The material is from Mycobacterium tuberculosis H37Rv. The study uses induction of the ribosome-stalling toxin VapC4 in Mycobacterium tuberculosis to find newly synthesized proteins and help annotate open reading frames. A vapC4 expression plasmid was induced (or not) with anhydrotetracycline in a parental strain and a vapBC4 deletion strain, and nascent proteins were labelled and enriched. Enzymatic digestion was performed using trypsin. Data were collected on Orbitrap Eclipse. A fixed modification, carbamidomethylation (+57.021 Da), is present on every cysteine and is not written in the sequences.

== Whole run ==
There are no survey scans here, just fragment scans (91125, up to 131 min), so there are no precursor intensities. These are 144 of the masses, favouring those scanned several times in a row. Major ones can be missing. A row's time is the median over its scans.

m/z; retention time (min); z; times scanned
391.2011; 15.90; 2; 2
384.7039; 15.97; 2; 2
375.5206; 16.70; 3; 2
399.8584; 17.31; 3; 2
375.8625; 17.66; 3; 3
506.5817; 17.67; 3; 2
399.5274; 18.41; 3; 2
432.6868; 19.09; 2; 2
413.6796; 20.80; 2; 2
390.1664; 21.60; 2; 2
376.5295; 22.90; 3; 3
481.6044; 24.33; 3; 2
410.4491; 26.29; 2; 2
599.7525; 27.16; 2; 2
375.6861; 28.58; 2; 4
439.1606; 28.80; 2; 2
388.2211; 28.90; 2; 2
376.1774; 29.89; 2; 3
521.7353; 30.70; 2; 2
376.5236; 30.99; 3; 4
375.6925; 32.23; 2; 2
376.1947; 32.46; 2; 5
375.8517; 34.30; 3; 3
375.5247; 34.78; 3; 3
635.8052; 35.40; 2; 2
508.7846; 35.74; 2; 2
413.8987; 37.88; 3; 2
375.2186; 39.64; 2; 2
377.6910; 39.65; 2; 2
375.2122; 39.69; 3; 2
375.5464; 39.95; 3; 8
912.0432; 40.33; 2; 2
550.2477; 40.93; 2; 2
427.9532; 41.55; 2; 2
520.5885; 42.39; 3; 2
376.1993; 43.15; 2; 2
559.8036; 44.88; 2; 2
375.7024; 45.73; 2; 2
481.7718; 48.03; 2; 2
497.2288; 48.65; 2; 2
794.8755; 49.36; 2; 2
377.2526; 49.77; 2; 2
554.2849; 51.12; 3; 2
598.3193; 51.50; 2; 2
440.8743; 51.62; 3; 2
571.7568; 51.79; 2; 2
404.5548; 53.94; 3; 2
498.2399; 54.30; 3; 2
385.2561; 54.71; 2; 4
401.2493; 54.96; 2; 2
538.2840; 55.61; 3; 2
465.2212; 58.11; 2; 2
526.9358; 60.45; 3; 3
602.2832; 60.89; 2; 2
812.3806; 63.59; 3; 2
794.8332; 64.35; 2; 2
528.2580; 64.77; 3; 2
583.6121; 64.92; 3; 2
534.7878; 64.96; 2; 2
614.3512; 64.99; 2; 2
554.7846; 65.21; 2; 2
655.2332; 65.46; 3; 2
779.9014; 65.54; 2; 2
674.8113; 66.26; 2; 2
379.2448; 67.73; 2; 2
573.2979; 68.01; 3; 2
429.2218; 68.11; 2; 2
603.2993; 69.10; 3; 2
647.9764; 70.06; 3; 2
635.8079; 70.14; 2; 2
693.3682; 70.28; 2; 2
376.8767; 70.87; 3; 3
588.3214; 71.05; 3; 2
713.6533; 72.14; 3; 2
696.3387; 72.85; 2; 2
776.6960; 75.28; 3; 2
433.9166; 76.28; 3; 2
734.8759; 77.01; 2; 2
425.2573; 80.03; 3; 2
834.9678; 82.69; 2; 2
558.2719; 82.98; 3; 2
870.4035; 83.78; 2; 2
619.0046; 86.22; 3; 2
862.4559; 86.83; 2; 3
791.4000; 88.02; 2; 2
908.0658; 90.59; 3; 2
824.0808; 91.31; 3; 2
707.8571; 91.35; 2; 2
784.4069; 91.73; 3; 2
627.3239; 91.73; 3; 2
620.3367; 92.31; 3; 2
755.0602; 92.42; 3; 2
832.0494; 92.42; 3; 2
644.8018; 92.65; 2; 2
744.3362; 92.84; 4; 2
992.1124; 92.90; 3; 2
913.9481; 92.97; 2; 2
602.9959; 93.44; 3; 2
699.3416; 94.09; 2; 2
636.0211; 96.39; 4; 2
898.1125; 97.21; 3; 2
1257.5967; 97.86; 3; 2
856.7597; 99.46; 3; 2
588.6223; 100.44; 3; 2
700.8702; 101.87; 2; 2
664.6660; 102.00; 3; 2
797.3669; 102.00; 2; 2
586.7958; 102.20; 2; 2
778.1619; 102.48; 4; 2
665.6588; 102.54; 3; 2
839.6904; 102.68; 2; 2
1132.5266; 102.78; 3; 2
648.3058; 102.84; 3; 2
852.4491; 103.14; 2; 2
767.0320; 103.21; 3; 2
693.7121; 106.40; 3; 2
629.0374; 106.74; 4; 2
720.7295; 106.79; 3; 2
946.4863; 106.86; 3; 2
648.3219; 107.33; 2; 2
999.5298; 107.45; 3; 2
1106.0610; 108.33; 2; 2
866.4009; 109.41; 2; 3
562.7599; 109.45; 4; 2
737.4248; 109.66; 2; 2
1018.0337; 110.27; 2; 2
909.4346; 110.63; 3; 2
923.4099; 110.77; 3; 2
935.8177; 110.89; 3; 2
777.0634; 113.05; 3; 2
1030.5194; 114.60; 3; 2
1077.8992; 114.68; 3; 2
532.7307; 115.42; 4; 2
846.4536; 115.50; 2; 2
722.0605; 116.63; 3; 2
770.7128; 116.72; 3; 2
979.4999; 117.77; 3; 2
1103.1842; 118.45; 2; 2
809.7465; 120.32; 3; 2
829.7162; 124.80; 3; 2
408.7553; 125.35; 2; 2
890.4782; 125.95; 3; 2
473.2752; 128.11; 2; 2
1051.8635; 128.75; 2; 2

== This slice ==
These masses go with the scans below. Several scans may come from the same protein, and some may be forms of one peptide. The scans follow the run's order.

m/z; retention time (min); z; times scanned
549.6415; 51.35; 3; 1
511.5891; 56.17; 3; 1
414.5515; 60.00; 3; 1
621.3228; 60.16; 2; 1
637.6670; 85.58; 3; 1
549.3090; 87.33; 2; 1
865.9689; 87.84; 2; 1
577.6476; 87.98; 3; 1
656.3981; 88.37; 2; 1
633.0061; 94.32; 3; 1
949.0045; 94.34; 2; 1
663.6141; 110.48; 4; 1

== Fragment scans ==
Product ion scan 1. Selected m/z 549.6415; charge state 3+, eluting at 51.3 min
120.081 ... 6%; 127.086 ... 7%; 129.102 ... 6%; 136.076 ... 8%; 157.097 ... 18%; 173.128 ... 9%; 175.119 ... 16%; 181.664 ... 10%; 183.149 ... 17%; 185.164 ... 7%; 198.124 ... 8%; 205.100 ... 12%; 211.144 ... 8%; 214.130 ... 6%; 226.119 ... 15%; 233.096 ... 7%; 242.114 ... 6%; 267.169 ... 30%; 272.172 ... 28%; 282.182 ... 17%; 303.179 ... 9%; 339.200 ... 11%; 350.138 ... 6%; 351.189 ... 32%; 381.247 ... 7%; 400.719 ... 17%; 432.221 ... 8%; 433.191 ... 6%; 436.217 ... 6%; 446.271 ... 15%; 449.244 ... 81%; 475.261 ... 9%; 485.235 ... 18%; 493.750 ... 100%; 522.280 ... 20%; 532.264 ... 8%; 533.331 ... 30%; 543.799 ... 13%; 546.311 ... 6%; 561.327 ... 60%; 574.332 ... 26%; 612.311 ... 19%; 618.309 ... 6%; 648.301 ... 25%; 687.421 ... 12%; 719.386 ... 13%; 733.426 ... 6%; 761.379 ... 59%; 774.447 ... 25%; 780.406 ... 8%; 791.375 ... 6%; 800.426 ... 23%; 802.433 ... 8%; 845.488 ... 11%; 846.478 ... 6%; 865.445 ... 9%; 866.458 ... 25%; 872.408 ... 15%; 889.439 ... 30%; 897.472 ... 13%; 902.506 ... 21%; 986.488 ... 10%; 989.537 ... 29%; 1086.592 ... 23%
Candidate: GRHPLPSGASLQATVR
Conf.: 99%
Protein: Putative thiosulfate sulfurtransferase SseB (sseB, P9WHF5)
Fragment matches: 175.12 [y1] | 214.13 [b2] | 242.11 [internal PSG] | 351.19 [b3] | 446.27 [y4] | 533.33 [a5] | 543.80 [y11^2+] | 561.33 [b5] | 574.33 [y5] | 687.42 [y6] | 774.45 [y7] | 802.43 [b8] | 845.49 [y8] | 902.51 [y9] | 989.54 [y10] | 1086.59 [y11]

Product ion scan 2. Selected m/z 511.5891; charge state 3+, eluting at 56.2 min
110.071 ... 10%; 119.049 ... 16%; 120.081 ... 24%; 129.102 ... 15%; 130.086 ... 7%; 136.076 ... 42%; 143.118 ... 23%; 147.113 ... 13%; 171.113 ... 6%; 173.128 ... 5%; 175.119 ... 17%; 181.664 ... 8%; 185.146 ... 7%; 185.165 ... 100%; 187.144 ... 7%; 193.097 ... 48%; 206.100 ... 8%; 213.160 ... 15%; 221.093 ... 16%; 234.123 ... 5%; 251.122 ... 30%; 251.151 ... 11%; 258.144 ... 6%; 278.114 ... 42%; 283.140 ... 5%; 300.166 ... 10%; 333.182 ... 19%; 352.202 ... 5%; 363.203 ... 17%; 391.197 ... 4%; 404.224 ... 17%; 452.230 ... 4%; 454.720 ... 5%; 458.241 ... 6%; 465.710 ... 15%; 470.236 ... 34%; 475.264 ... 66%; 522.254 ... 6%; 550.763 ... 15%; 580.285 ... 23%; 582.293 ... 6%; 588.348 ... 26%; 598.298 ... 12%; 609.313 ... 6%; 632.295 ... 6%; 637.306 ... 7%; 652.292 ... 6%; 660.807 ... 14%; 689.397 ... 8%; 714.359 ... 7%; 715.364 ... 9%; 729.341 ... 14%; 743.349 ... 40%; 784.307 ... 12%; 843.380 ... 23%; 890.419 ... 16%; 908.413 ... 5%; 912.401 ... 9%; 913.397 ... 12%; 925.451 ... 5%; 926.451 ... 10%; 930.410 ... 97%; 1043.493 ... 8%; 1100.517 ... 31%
Candidate: LVGYGISNMQHGEK
Conf.: 99%
Protein: Possible oxidoreductase FadB5 (fadB5, O07721)
Fragment matches: 110.07 [immonium H] | 129.10 [y1-18] | 130.09 [y1-17] | 136.08 [immonium Y] | 143.12 [internal GI-28] | 147.11 [y1] | 171.11 [internal GI] | 185.17 [a2] | 193.10 [internal GY-28] | 213.16 [b2] | 221.09 [internal GY] | 258.14 [y2-18] | 278.11 [internal GYG] | 333.18 [y3] | 391.20 [internal GYGI] | 452.23 [y4-18] | 465.71 [y8^2+] | 470.24 [y4] | 522.25 [y9^2+] | 550.76 [y10^2+] | 580.29 [y5-18] | 598.30 [y5] | 632.30 [y11^2+] | 652.29 [y12-17^2+] | 660.81 [y12^2+] | 729.34 [y6] | 843.38 [y7] | 912.40 [y8-18] | 913.40 [y8-17] | 930.41 [y8] | 1043.49 [y9] | 1100.52 [y10]

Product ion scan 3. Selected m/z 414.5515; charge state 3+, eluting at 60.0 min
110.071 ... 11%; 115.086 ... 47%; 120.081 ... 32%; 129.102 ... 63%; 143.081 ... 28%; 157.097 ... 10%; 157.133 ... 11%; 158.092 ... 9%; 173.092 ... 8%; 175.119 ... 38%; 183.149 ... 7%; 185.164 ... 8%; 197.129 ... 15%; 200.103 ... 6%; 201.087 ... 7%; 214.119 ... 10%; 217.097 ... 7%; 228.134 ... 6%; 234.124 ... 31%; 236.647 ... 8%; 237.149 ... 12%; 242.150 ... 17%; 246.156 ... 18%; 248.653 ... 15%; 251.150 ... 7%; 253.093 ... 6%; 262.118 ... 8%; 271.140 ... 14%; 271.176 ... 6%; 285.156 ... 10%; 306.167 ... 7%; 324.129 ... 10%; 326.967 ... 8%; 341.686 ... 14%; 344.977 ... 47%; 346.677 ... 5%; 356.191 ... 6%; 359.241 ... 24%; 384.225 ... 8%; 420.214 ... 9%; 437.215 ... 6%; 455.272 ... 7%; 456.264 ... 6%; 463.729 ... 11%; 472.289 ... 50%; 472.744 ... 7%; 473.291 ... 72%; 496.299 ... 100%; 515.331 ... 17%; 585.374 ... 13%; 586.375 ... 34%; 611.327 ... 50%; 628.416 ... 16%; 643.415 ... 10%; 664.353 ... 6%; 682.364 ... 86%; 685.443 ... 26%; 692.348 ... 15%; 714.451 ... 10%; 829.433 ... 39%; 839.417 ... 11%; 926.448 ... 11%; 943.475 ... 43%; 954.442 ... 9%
Candidate: AAGVNFADHLAR
Conf.: 99%
Protein: Possible oxidoreductase FadB5 (fadB5, O07721)
Fragment matches: 110.07 [immonium H] | 115.09 [a2] | 120.08 [immonium F] | 129.10 [internal GV-28] | 143.08 [b2] | 157.10 [internal GV] | 158.09 [y1-17] | 175.12 [y1] | 200.10 [b3] | 214.12 [internal VN] | 228.13 [internal AGV] | 234.12 [internal NF-28] | 246.16 [y2] | 248.65 [y4^2+] | 251.15 [internal HL] | 253.09 [internal DH] | 262.12 [internal NF] | 271.14 [internal GVN] | 306.17 [y5^2+] | 324.13 [internal ADH] | 341.69 [y6^2+] | 359.24 [y3] | 437.22 [internal ADHL] | 463.73 [y8-17^2+] | 496.30 [y4] | 611.33 [y5] | 664.35 [y6-18] | 682.36 [y6] | 829.43 [y7] | 926.45 [y8-17] | 943.48 [y8]

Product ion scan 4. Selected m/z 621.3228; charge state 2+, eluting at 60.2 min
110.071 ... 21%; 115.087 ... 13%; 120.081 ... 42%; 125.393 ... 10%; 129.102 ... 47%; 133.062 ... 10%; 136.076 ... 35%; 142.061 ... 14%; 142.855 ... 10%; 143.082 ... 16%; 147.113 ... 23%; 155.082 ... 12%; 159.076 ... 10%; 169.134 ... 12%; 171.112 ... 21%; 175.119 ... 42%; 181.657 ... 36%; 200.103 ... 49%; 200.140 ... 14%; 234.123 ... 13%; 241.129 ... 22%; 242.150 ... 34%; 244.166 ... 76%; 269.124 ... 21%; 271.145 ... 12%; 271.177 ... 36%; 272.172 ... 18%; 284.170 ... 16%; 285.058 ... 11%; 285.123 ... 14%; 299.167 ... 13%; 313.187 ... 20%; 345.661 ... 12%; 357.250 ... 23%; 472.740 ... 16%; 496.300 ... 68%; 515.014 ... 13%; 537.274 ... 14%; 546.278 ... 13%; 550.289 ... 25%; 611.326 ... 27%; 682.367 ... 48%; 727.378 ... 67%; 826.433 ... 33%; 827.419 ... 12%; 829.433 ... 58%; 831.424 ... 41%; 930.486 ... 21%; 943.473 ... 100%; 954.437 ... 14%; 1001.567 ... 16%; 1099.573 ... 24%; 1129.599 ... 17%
Same neutral mass as scan 3, at another charge and at about the same time. Shared peaks include that scan's b2, b3, y1, y4, y5, y6, y7 and y8.
Candidate: AAGVNFADHLAR
Conf.: 99%
Protein: Possible oxidoreductase FadB5 (fadB5, O07721)
Fragment matches: 110.07 [immonium H] | 115.09 [a2] | 120.08 [immonium F] | 143.08 [b2] | 175.12 [y1] | 200.10 [b3] | 271.18 [a4] | 299.17 [b4] | 496.30 [y4] | 550.29 [y10^2+] | 611.33 [y5] | 682.37 [y6] | 829.43 [y7] | 943.47 [y8] | 1099.57 [y10]

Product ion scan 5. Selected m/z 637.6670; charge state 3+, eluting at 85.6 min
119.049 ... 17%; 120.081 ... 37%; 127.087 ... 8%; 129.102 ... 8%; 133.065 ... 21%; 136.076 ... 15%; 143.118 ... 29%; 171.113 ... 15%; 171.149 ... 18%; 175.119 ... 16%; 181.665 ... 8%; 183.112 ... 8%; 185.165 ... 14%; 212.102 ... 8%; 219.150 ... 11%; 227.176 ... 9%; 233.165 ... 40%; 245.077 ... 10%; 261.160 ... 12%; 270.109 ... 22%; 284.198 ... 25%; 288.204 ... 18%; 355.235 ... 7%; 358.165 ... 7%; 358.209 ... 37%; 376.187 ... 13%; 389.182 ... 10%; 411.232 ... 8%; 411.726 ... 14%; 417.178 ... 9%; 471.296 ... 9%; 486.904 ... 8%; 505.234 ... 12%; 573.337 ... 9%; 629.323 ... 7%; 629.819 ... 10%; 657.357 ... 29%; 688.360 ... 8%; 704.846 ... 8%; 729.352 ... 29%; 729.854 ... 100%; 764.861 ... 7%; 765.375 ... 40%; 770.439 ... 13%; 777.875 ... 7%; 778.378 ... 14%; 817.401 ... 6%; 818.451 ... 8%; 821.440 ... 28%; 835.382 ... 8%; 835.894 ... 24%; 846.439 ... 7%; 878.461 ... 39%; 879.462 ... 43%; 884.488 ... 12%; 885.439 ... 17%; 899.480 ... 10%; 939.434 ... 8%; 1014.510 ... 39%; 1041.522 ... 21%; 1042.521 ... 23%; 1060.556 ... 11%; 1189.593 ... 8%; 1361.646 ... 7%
Candidate: GILVAPGDFYGPGGAQHVR
Conf.: 90%
Protein: Probable aminotransferase Rv1178 (Rv1178, O50434)
Fragment matches: 120.08 [immonium F] | 136.08 [immonium Y] | 143.12 [a2] | 171.11 [b2] | 175.12 [y1] | 212.10 [internal GPG] | 270.11 [internal PGD] | 284.20 [b3] | 417.18 [internal PGDF] | 729.35 [y14^2+] | 764.86 [y15^2+] | 821.44 [y8] | 878.46 [y9] | 879.46 [y9 isotope] | 1041.52 [y10] | 1042.52 [y10 isotope]
Probable co-eluting peptide: FLDELGELPNK (2+), giving 261.16 [b2] | 358.21 [y3] | 376.19 [b3] | 471.30 [y4] | 657.36 [y6] | 770.44 [y7] | 899.48 [y8] | 1014.51 [b9]

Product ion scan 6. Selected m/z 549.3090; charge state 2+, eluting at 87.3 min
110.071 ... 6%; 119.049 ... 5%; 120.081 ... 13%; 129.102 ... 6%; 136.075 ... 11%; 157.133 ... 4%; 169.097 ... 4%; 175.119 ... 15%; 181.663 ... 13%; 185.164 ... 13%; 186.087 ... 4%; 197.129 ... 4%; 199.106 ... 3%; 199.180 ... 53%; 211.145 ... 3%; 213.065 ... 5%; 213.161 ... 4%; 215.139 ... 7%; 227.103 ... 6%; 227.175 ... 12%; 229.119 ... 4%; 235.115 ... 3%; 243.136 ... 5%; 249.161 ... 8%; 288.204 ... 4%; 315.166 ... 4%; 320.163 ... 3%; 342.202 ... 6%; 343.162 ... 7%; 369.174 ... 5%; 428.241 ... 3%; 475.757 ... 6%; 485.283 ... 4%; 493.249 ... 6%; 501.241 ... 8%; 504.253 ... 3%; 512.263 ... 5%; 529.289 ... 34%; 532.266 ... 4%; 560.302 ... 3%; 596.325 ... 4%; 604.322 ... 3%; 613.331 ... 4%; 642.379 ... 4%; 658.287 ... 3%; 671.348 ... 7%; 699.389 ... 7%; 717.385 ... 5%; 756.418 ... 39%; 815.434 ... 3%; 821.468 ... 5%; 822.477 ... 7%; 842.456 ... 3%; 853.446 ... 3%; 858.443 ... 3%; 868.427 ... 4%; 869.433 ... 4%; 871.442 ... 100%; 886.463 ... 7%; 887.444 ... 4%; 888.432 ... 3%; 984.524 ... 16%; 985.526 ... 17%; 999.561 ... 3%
Candidate: ILDGGLPAWR
Conf.: 99%
Protein: Putative thiosulfate sulfurtransferase SseB (sseB, P9WHF5)
Fragment matches: 169.10 [internal PA] | 175.12 [y1] | 199.18 [a2] | 211.15 [internal LP] | 227.18 [b2] | 229.12 [internal LD] | 342.20 [b3] | 343.16 [internal LDGG] | 512.26 [y4-17] | 529.29 [y4] | 642.38 [y5] | 699.39 [y6] | 756.42 [y7] | 871.44 [y8] | 984.52 [y9] | 985.53 [y9 isotope]

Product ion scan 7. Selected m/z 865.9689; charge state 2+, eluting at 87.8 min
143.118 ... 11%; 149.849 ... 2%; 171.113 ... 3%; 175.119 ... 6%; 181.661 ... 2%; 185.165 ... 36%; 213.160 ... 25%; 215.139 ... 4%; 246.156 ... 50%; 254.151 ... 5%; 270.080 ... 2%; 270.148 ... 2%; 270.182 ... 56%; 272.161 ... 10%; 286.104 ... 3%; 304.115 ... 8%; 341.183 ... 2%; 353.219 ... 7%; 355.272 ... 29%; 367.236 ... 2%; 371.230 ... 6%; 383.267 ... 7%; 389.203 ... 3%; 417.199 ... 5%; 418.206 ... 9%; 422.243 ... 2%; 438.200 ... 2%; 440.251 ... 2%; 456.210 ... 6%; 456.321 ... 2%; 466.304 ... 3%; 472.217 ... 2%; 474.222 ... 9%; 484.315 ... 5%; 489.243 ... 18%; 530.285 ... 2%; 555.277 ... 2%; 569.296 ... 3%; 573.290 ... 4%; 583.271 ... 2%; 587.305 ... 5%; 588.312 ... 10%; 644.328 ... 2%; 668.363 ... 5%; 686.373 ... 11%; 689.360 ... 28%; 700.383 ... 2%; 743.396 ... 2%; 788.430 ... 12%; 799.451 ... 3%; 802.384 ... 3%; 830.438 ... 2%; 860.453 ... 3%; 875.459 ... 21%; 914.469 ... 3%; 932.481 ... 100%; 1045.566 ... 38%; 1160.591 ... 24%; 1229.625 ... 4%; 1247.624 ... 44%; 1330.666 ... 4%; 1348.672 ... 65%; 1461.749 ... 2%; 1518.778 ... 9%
Candidate: LVGITSDIGSVTVAGDAR
Conf.: 99%
Protein: Putative lipoprotein LpqE (lpqE, P9WK63)
Fragment matches: 143.12 [internal GI-28] | 171.11 [internal GI] | 175.12 [y1] | 185.17 [a2] | 213.16 [b2] | 215.14 [internal IT] | 246.16 [y2] | 254.15 [internal GIT-18] | 270.18 [b3] | 272.16 [internal GIT] | 286.10 [internal TSD-18] | 304.12 [internal TSD] | 355.27 [a4] | 371.23 [internal VGIT] | 383.27 [b4] | 417.20 [internal ITSD] | 418.21 [y4] | 456.32 [a5] | 466.30 [b5-18] | 472.22 [y5-17] | 484.32 [b5] | 489.24 [y5] | 588.31 [y6] | 668.36 [b7-18] | 686.37 [b7] | 689.36 [y7] | 788.43 [y8] | 799.45 [b8] | 875.46 [y9] | 914.47 [y10-18] | 932.48 [y10] | 1045.57 [y11] | 1160.59 [y12] | 1229.63 [y13-18] | 1247.62 [y13] | 1330.67 [y14-18] | 1348.67 [y14] | 1461.75 [y15] | 1518.78 [y16]

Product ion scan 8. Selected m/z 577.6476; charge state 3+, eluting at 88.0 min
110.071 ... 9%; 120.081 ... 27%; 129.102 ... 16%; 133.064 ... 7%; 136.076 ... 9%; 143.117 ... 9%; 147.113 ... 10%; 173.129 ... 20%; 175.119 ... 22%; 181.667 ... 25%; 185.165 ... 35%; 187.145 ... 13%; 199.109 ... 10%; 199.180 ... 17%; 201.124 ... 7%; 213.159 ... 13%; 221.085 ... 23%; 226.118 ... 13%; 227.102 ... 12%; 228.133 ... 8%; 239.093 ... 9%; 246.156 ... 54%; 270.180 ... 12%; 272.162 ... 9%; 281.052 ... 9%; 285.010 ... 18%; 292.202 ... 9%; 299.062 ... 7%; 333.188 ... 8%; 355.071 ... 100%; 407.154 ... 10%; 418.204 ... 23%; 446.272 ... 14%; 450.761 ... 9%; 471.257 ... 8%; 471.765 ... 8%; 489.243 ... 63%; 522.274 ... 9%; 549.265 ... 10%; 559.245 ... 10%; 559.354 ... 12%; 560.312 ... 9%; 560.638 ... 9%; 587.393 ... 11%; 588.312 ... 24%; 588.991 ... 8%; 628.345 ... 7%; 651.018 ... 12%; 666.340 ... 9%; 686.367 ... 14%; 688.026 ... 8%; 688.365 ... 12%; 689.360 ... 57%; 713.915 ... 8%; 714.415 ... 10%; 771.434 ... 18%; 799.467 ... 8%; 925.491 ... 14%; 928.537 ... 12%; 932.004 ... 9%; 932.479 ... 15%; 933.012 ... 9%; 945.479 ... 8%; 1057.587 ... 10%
The same neutral mass as scan 7, at another charge and at about the same time. Recurring here: scan 7's b8, y1, y2, y4, y5, y6, y7 and y10.
Candidate: LVGITSDIGSVTVAGDAR
Conf.: 99%
Protein: Putative lipoprotein LpqE (lpqE, P9WK63)
Fragment matches: 175.12 [y1] | 185.17 [a2] | 213.16 [b2] | 228.13 [internal VAG] | 246.16 [y2] | 270.18 [b3] | 272.16 [internal GIT] | 418.20 [y4] | 489.24 [y5] | 588.31 [y6] | 686.37 [b7] | 689.36 [y7] | 799.47 [b8] | 925.49 [b10-18] | 932.48 [y10]

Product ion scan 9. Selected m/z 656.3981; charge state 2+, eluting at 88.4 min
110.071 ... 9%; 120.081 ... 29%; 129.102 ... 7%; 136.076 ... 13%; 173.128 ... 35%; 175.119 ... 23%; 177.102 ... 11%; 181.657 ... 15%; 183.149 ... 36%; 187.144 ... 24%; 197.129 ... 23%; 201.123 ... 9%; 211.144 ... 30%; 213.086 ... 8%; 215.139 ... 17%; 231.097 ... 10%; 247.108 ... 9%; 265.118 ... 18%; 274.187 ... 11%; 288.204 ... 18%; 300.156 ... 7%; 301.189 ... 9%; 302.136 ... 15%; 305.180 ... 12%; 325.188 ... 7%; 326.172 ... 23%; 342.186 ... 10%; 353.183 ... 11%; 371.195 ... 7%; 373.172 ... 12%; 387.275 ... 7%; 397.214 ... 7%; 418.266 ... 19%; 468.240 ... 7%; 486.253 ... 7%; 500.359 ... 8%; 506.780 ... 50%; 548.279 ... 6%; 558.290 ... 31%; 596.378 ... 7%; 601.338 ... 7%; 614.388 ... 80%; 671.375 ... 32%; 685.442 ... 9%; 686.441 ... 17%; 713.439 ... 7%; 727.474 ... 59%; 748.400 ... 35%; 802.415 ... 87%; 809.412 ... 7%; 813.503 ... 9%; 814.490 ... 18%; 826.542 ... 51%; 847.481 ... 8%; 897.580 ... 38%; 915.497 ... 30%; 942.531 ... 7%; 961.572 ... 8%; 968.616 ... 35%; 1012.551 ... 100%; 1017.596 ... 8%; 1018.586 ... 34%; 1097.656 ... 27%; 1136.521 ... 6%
Candidate: LTEAAVLPVIGTK
Conf.: 99%
Protein: Probable aminotransferase Rv1178 (Rv1178, O50434)
Fragment matches: 129.10 [y1-18] | 187.14 [a2] | 197.13 [b2-18] | 215.14 [b2] | 302.14 [internal TEA] | 305.18 [y3] | 326.17 [b3-18] | 371.20 [internal EAAV] | 373.17 [internal TEAA] | 418.27 [y4] | 468.24 [b5-18] | 486.25 [b5] | 596.38 [y6-18] | 614.39 [y6] | 727.47 [y7] | 826.54 [y8] | 897.58 [y9] | 968.62 [y10] | 1097.66 [y11]
Probable co-eluting peptide: ADIPIMLGAEGPK (2+), giving 300.16 [b3] | 301.19 [y3] | 558.29 [y6] | 671.38 [y7] | 802.42 [y8] | 915.50 [y9] | 1012.55 [y10]

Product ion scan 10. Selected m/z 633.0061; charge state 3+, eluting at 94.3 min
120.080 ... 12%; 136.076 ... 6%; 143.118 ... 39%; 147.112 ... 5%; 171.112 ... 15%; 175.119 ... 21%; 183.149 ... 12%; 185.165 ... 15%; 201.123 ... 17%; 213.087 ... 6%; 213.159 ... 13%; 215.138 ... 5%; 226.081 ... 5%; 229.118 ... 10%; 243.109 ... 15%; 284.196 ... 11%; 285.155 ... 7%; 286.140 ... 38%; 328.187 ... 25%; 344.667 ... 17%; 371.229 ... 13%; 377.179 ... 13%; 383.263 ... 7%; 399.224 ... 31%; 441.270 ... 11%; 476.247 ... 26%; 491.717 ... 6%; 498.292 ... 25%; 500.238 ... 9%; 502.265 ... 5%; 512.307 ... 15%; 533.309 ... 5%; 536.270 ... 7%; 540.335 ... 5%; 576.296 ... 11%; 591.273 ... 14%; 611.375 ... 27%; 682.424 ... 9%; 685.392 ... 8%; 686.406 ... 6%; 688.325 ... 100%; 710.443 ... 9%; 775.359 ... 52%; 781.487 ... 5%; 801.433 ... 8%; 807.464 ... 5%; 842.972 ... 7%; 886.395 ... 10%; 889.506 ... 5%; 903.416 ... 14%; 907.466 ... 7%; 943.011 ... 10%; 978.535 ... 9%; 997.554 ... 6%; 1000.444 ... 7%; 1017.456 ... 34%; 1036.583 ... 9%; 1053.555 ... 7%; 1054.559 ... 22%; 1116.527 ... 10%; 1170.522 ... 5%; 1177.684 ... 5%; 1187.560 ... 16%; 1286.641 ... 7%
Candidate: AVDLVLVAVNQSPDVSDR
Conf.: 99%
Protein: Putative lipoprotein LpqE (lpqE, P9WK63)
Fragment matches: 143.12 [a2] | 171.11 [b2] | 175.12 [y1] | 185.17 [internal LV-28] | 201.12 [internal DL-28] | 213.09 [internal PD] | 213.16 [internal LV] | 229.12 [internal DL] | 243.11 [internal NQ] | 284.20 [internal LVA] | 285.16 [internal AVN] | 286.14 [b3] | 328.19 [internal VDL] | 344.67 [y6^2+] | 371.23 [a4] | 377.18 [y3] | 383.26 [internal VLVA] | 399.22 [b4] | 441.27 [internal DLVL] | 476.25 [y4] | 498.29 [b5] | 591.27 [y5] | 611.38 [b6] | 688.33 [y6] | 710.44 [b7] | 775.36 [y7] | 781.49 [b8] | 886.40 [y8-17] | 903.42 [y8] | 1017.46 [y9] | 1116.53 [y10] | 1187.56 [y11] | 1286.64 [y12]

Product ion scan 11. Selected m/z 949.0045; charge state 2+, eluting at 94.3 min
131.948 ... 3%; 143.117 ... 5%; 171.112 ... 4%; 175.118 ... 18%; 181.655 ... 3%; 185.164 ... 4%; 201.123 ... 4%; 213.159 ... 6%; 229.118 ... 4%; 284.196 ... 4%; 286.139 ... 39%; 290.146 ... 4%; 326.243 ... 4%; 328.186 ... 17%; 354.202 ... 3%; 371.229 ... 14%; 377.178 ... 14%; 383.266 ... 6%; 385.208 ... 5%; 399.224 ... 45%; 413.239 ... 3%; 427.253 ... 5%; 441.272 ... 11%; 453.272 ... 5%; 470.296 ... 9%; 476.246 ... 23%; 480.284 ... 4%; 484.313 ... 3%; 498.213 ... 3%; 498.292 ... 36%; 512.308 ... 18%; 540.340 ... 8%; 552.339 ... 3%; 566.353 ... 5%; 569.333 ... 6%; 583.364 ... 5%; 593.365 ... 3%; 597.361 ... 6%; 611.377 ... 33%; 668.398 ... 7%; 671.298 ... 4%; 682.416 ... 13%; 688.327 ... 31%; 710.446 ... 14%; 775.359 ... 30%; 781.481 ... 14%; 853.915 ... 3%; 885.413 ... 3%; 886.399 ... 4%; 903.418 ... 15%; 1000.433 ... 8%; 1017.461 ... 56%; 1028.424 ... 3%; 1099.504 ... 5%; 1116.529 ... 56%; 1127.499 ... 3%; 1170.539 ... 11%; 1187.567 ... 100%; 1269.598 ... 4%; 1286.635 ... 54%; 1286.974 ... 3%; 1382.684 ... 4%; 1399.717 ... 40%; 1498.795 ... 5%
The same neutral mass as scan 10, at another charge and at about the same time. The peaks in common include scan 10's y4, y6, y7, y8, y9, y10, y11 and y12.
Candidate: AVDLVLVAVNQSPDVSDR
Conf.: 99%
Protein: Putative lipoprotein LpqE (lpqE, P9WK63)
Fragment matches: 143.12 [a2] | 171.11 [b2] | 175.12 [y1] | 185.16 [internal LV-28] | 201.12 [internal DL-28] | 213.16 [internal LV] | 229.12 [internal DL] | 284.20 [internal LVA] | 286.14 [b3] | 290.15 [y2] | 326.24 [internal LVL] | 328.19 [internal VDL] | 371.23 [a4] | 377.18 [y3] | 383.27 [internal VLVA] | 399.22 [b4] | 427.25 [internal VDLV] | 441.27 [internal DLVL] | 470.30 [a5] | 476.25 [y4] | 480.28 [b5-18] | 498.29 [b5] | 593.37 [b6-18] | 611.38 [b6] | 671.30 [y6-17] | 688.33 [y6] | 710.45 [b7] | 775.36 [y7] | 781.48 [b8] | 885.41 [y8-18] | 903.42 [y8] | 1000.43 [y9-17] | 1017.46 [y9] | 1099.50 [y10-17] | 1116.53 [y10] | 1170.54 [y11-17] | 1187.57 [y11] | 1269.60 [y12-17] | 1286.64 [y12] | 1382.68 [y13-17] | 1399.72 [y13] | 1498.80 [y14]

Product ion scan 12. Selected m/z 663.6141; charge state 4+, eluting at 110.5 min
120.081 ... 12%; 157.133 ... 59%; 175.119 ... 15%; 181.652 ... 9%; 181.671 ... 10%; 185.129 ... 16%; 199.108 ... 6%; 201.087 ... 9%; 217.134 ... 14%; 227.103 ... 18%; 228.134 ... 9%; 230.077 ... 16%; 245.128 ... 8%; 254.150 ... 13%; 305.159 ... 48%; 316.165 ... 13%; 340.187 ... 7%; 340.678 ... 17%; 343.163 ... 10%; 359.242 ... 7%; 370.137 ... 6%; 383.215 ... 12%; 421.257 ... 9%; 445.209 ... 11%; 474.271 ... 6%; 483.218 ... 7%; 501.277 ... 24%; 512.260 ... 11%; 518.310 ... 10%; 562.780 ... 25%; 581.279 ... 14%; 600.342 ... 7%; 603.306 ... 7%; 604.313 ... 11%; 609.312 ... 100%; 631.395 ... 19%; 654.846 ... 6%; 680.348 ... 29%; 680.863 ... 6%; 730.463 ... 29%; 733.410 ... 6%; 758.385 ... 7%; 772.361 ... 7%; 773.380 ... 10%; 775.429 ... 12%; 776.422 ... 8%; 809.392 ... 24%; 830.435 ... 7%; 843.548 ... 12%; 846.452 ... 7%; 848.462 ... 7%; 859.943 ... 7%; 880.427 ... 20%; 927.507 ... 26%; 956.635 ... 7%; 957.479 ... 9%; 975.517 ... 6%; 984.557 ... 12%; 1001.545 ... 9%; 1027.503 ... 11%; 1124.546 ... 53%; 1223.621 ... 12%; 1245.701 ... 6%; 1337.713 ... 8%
Candidate: ALNDGTILPIVHAIVPFAEAPEAHR
Conf.: 99%
Protein: Possible oxidoreductase FadB5 (fadB5, O07721)
Fragment matches: 120.08 [immonium F] | 157.13 [a2] | 175.12 [y1] | 185.13 [b2] | 199.11 [internal PE-28] | 201.09 [internal AE] | 217.13 [internal PF-28] | 227.10 [internal PE] | 228.13 [internal LN] | 230.08 [internal ND] | 245.13 [internal PF] | 305.16 [y5^2+] | 316.17 [internal PFA] | 340.68 [y6^2+] | 343.16 [internal LND] | 383.22 [y3] | 421.26 [internal IVHA] | 445.21 [internal PFAE] | 512.26 [y4] | 518.31 [internal PIVHA] | 562.78 [y10^2+] | 603.31 [y11-18^2+] | 609.31 [y5] | 631.40 [internal PIVHAI] | 680.35 [y6] | 809.39 [y7] | 880.43 [y8] | 927.51 [y17^2+] | 1027.50 [y9] | 1124.55 [y10] | 1223.62 [y11]

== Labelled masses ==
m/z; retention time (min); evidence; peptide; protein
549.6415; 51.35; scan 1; GRHPLPSGASLQATVR; sseB
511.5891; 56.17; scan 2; LVGYGISNMQHGEK; fadB5
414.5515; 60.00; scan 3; AAGVNFADHLAR; fadB5
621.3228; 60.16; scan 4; AAGVNFADHLAR; fadB5
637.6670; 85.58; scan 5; GILVAPGDFYGPGGAQHVR; Rv1178
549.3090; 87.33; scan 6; ILDGGLPAWR; sseB
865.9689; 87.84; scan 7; LVGITSDIGSVTVAGDAR; lpqE
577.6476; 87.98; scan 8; LVGITSDIGSVTVAGDAR; lpqE
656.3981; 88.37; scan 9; LTEAAVLPVIGTK; Rv1178
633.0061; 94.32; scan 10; AVDLVLVAVNQSPDVSDR; lpqE
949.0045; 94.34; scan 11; AVDLVLVAVNQSPDVSDR; lpqE
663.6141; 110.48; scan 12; ALNDGTILPIVHAIVPFAEAPEAHR; fadB5

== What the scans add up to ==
- Scans 1 and 6: 2 peptides of Putative thiosulfate sulfurtransferase SseB (sseB, P9WHF5). These scans cover residues 68-83 and 121-130 of its 284 residues.
- Scans 2, 3, 4 and 12: 3 peptides of Possible oxidoreductase FadB5 (fadB5, O07721). These scans cover residues 37-48, 228-241 and 295-319 of its 334 residues.
- Scans 5 and 9: 2 peptides of Probable aminotransferase Rv1178 (Rv1178, O50434). These scans cover residues 138-150 and 381-399 of its 418 residues.
- Scans 7, 8, 10 and 11: 2 peptides of Putative lipoprotein LpqE (lpqE, P9WK63). These scans cover residues 76-111 of its 182 residues.